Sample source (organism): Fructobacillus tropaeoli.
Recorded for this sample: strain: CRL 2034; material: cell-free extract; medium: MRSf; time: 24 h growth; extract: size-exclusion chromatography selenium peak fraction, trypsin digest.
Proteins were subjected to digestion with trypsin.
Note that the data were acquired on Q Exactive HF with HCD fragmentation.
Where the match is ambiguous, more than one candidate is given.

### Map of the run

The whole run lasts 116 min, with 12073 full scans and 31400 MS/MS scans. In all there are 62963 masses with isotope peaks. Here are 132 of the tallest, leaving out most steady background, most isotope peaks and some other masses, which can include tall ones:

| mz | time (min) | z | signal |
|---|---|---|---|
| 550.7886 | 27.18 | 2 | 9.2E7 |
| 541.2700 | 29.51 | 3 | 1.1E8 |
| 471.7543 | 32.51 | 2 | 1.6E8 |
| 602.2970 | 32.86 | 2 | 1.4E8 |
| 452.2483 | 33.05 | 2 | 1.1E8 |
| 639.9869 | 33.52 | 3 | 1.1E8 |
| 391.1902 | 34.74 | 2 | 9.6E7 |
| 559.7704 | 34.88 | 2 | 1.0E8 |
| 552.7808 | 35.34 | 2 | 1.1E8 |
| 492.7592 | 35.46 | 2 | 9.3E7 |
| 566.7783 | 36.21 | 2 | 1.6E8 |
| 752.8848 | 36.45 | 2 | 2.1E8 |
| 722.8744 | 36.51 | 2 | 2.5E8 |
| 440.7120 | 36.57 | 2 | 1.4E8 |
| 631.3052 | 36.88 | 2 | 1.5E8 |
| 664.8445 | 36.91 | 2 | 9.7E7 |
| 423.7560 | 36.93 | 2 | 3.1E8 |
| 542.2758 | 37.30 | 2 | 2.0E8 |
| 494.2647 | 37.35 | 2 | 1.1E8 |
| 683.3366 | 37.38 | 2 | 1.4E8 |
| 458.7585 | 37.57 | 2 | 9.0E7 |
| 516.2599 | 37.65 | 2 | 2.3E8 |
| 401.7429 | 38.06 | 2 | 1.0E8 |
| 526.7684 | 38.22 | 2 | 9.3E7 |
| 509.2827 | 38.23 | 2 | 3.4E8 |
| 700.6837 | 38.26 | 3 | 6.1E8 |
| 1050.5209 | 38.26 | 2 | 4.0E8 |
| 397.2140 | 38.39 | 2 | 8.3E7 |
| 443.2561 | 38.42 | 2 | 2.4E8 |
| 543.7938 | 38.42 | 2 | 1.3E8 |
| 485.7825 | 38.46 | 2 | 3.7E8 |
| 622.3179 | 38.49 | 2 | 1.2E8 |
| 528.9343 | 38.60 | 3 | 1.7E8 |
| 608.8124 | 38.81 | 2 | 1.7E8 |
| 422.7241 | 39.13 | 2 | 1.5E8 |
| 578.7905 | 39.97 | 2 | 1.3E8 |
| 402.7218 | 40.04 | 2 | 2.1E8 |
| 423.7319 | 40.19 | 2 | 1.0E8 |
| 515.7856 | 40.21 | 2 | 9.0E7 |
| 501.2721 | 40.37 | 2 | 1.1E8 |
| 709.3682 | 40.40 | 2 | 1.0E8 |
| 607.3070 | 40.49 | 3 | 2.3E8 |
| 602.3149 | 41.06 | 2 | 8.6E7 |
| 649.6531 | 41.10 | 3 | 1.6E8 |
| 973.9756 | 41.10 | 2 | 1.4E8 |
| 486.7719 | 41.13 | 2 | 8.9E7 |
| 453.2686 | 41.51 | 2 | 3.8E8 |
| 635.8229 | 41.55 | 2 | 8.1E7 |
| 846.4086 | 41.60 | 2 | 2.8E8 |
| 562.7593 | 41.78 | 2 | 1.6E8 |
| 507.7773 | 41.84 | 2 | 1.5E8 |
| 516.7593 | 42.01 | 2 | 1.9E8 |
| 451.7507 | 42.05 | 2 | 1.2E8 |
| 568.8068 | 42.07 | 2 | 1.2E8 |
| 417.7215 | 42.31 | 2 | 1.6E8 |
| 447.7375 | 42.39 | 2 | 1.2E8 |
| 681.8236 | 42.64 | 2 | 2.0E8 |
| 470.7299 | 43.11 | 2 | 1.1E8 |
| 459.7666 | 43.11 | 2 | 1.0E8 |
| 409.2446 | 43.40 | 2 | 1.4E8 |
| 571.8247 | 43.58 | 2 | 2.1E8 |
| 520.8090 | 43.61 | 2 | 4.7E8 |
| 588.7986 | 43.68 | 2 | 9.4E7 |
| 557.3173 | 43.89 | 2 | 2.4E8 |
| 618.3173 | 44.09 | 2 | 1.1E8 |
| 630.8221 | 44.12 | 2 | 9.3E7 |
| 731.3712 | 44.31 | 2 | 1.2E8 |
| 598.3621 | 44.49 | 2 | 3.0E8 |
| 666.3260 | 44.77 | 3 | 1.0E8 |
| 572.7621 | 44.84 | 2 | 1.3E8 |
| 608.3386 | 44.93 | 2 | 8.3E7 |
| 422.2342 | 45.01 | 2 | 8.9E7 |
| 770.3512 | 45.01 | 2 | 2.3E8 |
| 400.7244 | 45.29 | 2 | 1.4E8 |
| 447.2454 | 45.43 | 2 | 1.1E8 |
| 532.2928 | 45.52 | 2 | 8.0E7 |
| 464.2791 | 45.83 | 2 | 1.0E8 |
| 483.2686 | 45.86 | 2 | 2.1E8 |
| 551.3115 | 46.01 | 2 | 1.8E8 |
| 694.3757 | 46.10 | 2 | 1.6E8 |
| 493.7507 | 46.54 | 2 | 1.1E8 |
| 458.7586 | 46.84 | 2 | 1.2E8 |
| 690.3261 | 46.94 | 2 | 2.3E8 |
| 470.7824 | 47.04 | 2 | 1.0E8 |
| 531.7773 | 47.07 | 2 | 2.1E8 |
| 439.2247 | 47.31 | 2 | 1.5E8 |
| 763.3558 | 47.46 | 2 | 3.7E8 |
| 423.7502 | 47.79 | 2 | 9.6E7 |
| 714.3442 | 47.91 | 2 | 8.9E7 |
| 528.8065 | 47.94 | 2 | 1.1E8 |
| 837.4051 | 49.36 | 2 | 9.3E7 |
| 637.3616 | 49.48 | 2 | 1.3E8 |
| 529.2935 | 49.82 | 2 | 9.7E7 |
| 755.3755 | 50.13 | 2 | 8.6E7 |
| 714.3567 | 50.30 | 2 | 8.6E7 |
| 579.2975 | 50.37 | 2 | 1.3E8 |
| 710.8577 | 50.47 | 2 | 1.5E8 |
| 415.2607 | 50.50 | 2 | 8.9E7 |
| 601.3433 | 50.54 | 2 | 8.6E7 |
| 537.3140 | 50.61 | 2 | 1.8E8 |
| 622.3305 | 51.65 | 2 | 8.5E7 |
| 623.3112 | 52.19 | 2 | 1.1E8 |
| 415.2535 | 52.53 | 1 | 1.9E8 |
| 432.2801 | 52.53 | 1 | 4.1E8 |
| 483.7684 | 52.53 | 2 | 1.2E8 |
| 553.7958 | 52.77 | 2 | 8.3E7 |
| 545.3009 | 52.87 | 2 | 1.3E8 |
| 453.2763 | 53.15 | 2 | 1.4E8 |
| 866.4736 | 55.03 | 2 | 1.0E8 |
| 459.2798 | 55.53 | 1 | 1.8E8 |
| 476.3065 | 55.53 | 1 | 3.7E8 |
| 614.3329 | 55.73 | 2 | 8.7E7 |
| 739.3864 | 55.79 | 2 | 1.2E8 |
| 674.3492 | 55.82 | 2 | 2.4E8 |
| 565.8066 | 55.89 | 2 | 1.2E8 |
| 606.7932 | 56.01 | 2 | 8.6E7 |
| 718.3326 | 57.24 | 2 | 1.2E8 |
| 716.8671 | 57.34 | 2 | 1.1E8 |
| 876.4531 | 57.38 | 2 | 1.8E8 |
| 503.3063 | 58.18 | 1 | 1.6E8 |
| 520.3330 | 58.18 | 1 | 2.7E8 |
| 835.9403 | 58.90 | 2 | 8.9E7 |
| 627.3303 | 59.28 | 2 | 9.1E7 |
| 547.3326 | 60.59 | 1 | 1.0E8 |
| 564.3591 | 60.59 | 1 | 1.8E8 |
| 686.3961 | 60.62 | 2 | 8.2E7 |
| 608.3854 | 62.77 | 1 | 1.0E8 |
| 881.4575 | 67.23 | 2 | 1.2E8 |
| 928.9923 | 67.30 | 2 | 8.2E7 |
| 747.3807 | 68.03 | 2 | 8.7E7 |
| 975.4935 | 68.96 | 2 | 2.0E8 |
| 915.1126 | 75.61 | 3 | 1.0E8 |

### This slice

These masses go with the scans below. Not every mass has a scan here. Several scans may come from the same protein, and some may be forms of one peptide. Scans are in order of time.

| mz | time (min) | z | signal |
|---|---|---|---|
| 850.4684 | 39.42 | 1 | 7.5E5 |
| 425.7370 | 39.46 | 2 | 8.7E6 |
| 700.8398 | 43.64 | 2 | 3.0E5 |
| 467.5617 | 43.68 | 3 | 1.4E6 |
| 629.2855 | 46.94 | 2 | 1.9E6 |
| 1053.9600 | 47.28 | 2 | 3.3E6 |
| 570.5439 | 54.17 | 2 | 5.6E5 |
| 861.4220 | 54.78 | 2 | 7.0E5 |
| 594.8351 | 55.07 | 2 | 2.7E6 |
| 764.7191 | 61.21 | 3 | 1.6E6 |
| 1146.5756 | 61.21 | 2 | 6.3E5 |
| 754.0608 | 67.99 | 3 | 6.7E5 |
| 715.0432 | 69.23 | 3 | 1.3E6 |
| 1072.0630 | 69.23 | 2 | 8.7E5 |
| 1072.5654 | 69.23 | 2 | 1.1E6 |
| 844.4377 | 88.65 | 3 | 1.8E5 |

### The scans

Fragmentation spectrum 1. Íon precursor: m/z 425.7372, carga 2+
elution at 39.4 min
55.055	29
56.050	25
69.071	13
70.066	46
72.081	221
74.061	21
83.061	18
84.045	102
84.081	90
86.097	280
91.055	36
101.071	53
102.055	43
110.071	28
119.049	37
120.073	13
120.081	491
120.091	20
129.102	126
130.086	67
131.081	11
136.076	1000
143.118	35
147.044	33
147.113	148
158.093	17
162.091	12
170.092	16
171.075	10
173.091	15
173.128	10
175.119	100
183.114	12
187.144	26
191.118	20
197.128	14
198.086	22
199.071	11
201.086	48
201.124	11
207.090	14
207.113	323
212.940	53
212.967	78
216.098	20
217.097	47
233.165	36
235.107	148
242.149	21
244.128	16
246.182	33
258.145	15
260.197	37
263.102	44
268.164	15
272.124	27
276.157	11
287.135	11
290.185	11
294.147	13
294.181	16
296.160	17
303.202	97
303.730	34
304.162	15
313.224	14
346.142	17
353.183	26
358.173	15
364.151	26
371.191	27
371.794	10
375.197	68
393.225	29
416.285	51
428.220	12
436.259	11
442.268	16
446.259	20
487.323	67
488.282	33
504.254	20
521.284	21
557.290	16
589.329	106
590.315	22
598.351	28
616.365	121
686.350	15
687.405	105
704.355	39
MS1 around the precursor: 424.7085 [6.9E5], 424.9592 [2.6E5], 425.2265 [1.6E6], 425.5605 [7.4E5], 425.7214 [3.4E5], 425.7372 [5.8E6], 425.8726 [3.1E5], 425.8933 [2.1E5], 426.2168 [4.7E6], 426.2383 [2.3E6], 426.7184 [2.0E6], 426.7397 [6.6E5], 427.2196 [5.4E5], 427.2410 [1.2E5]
Identified fragments: 147.11 = y1, 246.18 = y2, 303.20 = y3, 416.29 = y4, 487.32 = y5, 616.37 = y6, 687.41 = y7, 235.11 = b2, 364.15 = b3, 704.36 = b7, 129.10 = y1-H2O, 130.09 = y1-NH3, 598.35 = y6-H2O, 217.10 = b2-H2O, 346.14 = b3-H2O, 686.35 = b7-H2O, 207.11 = a2, 173.09 = int(AE-CO), 201.09 = int(AE), 242.15 = int(ALG), 272.12 = int(AEA), 371.19 = int(EALG), 72.08 = V immonium, 84.05 = E-H2O immonium, 84.08 = K-NH3 immonium, 86.10 = L/I immonium, 102.06 = E immonium, 136.08 = Y immonium
Call: YAEALGVK (very high)

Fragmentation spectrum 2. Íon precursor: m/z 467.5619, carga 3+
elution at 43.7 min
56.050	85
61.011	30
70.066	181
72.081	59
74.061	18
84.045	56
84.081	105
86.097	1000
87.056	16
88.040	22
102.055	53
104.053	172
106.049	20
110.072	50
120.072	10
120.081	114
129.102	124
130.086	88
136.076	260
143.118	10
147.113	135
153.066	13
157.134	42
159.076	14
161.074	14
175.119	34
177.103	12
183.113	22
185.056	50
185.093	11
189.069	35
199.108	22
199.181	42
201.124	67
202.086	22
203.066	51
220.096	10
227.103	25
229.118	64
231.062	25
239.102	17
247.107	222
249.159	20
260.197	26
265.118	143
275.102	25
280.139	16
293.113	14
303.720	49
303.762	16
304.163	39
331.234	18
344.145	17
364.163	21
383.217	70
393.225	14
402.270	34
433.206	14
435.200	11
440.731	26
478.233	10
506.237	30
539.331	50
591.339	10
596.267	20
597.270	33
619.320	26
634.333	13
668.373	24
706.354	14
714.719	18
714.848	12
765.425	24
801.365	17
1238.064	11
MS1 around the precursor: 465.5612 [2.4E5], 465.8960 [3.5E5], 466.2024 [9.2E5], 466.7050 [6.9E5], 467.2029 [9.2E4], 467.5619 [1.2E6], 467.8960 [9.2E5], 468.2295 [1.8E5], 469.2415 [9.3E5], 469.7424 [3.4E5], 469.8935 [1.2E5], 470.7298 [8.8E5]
Identified fragments: 147.11 = y1, 74.06 = y1^2+, 260.20 = y2, 331.23 = y3, 402.27 = y4, 539.33 = y5, 668.37 = y6, 765.43 = y7, 383.22 = y7^2+, 440.73 = y8^2+, 293.11 = b2, 129.10 = y1-H2O, 130.09 = y1-NH3, 275.10 = b2-H2O, 102.06 = a1, 265.12 = a2, 199.11 = int(PE-CO), 201.12 = int(LD-CO), 203.07 = int(DD-CO), 227.10 = int(PE), 229.12 = int(LD), 231.06 = int(DD), 280.14 = int(HAA), 344.15 = int(LDD), 364.16 = int(PEH), 393.23 = int(HAAL), 435.20 = int(PEHA), 506.24 = int(PEHAA), 619.32 = int(PEHAAL), 70.07 = P immonium, 84.05 = E-H2O immonium, 84.08 = K-NH3 immonium, 86.10 = L/I immonium, 88.04 = D immonium, 110.07 = H immonium, 136.08 = Y immonium
Call: EYLDDPEHAALK (very high)

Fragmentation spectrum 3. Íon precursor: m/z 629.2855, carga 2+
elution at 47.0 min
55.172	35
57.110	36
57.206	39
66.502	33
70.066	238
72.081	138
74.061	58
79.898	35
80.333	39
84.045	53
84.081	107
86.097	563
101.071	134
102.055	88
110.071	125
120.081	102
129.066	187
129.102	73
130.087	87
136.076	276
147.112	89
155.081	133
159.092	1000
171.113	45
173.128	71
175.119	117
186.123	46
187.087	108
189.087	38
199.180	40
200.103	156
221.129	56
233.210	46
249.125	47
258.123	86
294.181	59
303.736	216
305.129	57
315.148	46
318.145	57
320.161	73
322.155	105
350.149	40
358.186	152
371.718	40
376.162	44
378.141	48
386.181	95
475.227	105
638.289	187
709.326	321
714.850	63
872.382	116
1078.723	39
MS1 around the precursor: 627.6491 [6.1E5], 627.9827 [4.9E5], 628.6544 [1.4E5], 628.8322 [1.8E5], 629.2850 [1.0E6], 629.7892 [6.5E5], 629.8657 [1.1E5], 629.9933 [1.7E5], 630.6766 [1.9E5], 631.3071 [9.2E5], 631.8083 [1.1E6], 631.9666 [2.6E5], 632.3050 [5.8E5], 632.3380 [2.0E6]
Identified fragments: 175.12 = y1, 475.23 = y4, 638.29 = y5, 709.33 = y6, 872.38 = y7, 129.07 = b2, 200.10 = b3, 386.18 = b4, 101.07 = a2, 358.19 = a4, 258.12 = int(AW), 322.16 = int(WY-CO), 350.15 = int(WY), 84.05 = E-H2O immonium, 102.06 = E immonium, 136.08 = Y immonium, 159.09 = W immonium
Call: AGAWYAYNGER (very high)

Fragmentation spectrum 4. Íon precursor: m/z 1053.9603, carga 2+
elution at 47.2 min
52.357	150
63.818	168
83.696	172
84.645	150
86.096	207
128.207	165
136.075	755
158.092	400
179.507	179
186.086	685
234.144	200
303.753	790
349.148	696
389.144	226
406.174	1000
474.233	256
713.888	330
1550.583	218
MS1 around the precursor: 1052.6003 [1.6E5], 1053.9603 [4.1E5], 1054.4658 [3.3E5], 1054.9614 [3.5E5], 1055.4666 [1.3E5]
Identified fragments: 234.14 = y2, 186.09 = b2, 349.15 = b3, 406.17 = b4, 389.14 = b4-NH3, 158.09 = a2, 86.10 = L/I immonium, 136.08 = Y immonium
Call: NAYGIGDEPAVDAGPDESDSK (low)

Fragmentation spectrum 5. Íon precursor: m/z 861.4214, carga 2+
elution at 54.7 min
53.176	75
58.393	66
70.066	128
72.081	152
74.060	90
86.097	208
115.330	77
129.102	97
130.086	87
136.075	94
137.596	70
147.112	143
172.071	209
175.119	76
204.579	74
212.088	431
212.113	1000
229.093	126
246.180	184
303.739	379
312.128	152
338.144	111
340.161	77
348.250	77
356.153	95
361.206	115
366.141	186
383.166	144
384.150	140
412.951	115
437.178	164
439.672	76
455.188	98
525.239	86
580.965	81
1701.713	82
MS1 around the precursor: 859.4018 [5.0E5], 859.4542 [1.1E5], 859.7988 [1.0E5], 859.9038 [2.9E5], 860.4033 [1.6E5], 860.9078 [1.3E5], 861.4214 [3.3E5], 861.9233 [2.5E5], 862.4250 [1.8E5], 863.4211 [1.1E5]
Identified fragments: 147.11 = y1, 246.18 = y2, 361.21 = y3, 172.07 = b2, 229.09 = b3, 129.10 = y1-H2O, 130.09 = y1-NH3, 312.13 = b4-H2O, 383.17 = b5-H2O, 384.15 = b5-NH3, 455.19 = b6-NH3, 72.08 = V immonium, 74.06 = T immonium, 86.10 = L/I immonium, 136.08 = Y immonium
Call: NGGTAAYIDAENALDVK (high)

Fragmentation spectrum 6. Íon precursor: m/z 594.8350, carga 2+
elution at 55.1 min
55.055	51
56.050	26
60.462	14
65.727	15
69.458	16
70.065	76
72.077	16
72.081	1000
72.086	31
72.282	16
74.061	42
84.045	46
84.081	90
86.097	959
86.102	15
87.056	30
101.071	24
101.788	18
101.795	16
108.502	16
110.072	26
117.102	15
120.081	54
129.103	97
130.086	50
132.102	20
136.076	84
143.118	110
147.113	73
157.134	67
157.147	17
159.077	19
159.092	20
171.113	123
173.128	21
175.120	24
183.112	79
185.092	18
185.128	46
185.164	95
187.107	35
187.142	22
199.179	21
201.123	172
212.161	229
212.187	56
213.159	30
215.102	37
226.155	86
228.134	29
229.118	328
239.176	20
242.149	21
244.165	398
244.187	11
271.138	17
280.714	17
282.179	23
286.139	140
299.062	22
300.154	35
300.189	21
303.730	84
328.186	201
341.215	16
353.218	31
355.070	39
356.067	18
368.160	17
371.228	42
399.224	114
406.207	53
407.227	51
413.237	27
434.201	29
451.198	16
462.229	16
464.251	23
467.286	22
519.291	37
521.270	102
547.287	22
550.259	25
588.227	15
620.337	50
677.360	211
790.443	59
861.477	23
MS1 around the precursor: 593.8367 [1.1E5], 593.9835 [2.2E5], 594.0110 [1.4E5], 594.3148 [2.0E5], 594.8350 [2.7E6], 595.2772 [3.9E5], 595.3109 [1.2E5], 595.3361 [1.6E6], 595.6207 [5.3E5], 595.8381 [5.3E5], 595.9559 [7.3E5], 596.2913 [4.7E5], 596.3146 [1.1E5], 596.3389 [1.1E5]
Identified fragments: 147.11 = y1, 244.17 = y2, 407.23 = y3, 464.25 = y4, 521.27 = y5, 620.34 = y6, 677.36 = y7, 790.44 = y8, 861.48 = y9, 229.12 = b2, 328.19 = b3, 399.22 = b4, 129.10 = y1-H2O, 130.09 = y1-NH3, 226.16 = y2-H2O, 201.12 = a2, 300.19 = a3, 371.23 = a4, 143.12 = int(VA-CO), 157.13 = int(AL-CO), 171.11 = int(VA), 185.13 = int(AL), 187.11 = int(DV-CO), 215.10 = int(DV), 242.15 = int(ALG), 271.14 = int(GVGG), 286.14 = int(DVA), 341.22 = int(VALG), 70.07 = P immonium, 72.08 = V immonium, 84.08 = K-NH3 immonium, 86.10 = L/I immonium, 136.08 = Y immonium
Call: LDVALGVGGYPK (very high)

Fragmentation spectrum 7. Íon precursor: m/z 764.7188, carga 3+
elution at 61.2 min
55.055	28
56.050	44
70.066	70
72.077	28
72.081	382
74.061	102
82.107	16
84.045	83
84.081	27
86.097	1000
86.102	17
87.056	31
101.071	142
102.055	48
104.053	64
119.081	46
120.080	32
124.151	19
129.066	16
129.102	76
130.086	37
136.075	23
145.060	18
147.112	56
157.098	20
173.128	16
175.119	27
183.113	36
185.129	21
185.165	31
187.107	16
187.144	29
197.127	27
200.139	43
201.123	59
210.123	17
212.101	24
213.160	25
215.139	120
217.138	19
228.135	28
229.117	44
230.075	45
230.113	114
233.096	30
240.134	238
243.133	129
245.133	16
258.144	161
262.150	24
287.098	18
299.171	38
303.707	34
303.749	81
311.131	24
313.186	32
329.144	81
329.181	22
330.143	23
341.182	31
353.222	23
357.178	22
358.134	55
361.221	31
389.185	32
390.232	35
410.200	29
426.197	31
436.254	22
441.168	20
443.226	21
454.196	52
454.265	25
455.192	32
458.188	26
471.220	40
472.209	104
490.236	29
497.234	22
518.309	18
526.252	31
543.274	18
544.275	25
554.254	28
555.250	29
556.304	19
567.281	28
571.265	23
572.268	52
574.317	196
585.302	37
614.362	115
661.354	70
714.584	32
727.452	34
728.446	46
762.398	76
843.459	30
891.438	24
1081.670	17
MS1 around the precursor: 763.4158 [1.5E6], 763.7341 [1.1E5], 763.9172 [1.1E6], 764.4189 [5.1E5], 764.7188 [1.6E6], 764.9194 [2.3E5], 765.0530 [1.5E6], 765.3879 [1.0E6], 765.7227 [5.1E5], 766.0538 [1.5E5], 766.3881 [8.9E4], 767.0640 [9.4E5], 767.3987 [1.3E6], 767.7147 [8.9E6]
Identified fragments: 147.11 = y1, 74.06 = y1^2+, 390.23 = y4, 574.32 = y6, 661.35 = y7, 762.40 = y8, 891.44 = y9, 145.06 = b2, 258.14 = b3, 389.19 = b4, 490.24 = b5, 129.10 = y1-H2O, 130.09 = y1-NH3, 187.11 = y4-NH3^2+, 556.30 = y6-H2O, 240.13 = b3-H2O, 585.30 = b6-H2O, 173.13 = int(SI-CO), 183.11 = int(SI-H2O), 185.13 = int(AL), 187.14 = int(TL-CO), 197.13 = int(TL-H2O), 200.14 = int(QV-CO), 201.12 = int(SI), 212.10 = int(TQ-H2O), 215.14 = int(TL), 217.14 = int(IM-CO), 228.14 = int(QV), 229.12 = int(VE), 230.08 = int(DN), 230.11 = int(TQ), 233.10 = int(MT), 245.13 = int(IM), 287.10 = int(GDN), 299.17 = int(NAL), 329.14 = int(SPSG), 329.18 = int(TQV), 357.18 = int(QVE), 358.13 = int(GDNA), 70.07 = P immonium, 72.08 = V immonium, 84.05 = E-H2O immonium, 84.08 = K-NH3 immonium, 86.10 = L/I immonium, 87.06 = N immonium, 101.07 = Q immonium, 102.06 = E immonium, 104.05 = M immonium
Call: GSIMTLGDNALTQVETSPSGSVK (high)

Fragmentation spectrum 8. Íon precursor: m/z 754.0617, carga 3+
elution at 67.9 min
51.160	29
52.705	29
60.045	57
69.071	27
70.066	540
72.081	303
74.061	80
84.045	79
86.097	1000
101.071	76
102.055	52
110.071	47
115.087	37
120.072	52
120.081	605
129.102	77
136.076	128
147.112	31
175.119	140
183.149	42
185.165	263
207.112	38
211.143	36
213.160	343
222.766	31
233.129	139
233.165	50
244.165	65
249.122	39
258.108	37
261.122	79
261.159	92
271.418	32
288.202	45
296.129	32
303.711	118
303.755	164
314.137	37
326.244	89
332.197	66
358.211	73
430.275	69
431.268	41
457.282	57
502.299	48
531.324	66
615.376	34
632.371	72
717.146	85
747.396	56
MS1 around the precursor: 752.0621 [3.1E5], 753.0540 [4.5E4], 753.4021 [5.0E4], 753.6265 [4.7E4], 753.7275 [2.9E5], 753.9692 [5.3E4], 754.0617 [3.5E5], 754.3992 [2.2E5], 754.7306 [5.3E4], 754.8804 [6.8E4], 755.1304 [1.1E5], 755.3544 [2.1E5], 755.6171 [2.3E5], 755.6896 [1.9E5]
Identified fragments: no ion series assigned
Call: no confident match

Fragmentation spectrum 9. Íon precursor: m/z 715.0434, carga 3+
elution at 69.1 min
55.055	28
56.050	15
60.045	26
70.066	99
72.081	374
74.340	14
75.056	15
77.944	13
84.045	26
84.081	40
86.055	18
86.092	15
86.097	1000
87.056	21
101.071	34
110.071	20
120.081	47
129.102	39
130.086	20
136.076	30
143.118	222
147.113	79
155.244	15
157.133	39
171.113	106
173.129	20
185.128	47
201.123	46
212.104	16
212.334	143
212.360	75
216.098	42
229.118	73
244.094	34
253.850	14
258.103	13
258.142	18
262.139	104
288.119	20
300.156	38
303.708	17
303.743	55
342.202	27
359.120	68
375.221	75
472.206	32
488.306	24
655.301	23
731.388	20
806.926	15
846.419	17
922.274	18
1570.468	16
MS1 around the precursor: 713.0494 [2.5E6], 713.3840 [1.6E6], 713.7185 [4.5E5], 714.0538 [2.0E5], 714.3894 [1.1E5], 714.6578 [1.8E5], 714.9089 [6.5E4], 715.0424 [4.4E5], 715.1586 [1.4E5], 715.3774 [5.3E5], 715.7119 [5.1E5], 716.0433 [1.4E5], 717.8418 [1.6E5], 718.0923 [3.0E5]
Identified fragments: 147.11 = y1, 262.14 = y2, 375.22 = y3, 488.31 = y4, 731.39 = y6, 846.42 = y7, 171.11 = b2, 258.14 = b3, 129.10 = y1-H2O, 130.09 = y1-NH3, 655.30 = b7-H2O, 143.12 = a2, 157.13 = int(LA-CO), 173.13 = int(IS-CO), 185.13 = int(LA), 201.12 = int(IS), 216.10 = int(SQ), 229.12 = int(LD), 244.09 = int(DQ), 288.12 = int(TGE), 300.16 = int(GEI), 342.20 = int(ILD), 359.12 = int(DQD), 472.21 = int(DQDI), 60.05 = S immonium, 72.08 = V immonium, 84.05 = E-H2O immonium, 84.08 = K-NH3 immonium, 86.10 = L/I immonium, 101.07 = Q immonium
Call: GISQTGEILDLAVDQDIIDK (high)

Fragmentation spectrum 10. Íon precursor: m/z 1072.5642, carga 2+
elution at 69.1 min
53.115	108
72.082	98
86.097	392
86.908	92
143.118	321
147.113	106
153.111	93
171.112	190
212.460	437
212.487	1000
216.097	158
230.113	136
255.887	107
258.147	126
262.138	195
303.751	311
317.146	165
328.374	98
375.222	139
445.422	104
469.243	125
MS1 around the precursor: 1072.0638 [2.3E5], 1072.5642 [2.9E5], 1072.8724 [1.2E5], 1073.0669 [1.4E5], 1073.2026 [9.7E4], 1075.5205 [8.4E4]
Identified fragments: 147.11 = y1, 262.14 = y2, 375.22 = y3, 171.11 = b2, 258.15 = b3, 469.24 = b5-H2O, 143.12 = a2, 317.15 = int(SQT), 72.08 = V immonium, 86.10 = L/I immonium
Call: GISQTGEILDLAVDQDIIDK as its M+1 isotope (moderate)

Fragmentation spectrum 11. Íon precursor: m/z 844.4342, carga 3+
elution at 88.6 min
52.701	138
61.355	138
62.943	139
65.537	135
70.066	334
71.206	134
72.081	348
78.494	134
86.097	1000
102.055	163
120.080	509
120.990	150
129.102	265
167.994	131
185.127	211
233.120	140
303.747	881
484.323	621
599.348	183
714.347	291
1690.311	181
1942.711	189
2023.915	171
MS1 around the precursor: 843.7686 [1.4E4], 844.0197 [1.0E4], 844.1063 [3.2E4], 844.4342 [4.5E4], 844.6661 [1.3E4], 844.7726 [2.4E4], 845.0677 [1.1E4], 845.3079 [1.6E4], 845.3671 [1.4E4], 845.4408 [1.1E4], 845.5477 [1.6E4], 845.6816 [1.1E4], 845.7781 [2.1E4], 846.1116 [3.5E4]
Identified fragments: no ion series assigned
Call: none found

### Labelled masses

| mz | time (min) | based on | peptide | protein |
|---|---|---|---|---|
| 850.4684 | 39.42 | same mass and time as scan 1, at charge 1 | YAEALGVK | recA |
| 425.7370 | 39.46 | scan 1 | YAEALGVK | recA |
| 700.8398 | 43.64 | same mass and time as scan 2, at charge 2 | EYLDDPEHAALK | recA |
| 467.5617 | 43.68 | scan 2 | EYLDDPEHAALK | recA |
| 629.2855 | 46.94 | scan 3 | AGAWYAYNGER | recA |
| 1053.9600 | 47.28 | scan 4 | NAYGIGDEPAVDAGPDESDSK (uncertain) | recA, if the peptide is right |
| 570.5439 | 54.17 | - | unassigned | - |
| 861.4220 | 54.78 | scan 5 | NGGTAAYIDAENALDVK | recA |
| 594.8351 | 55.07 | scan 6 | LDVALGVGGYPK | recA |
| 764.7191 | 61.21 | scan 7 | GSIMTLGDNALTQVETSPSGSVK | recA |
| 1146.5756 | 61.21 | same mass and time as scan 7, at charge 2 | GSIMTLGDNALTQVETSPSGSVK | recA |
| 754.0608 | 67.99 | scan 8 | unassigned | - |
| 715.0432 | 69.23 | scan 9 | GISQTGEILDLAVDQDIIDK | recA |
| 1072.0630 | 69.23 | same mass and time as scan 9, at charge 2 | GISQTGEILDLAVDQDIIDK | recA |
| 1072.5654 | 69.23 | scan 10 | GISQTGEILDLAVDQDIIDK as its M+1 isotope (uncertain) | recA, if the peptide is right |
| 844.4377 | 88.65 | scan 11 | unassigned | - |

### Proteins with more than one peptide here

- Scans 1, 2, 3, 5, 6, 7 and 9: 7 peptides of Protein RecA (recA, A0A3F3H6V3). These scans cover residues 33-67, 95-119, 276-306 and 316-327 of its 372 residues. Scans 4 and 10 may belong here too.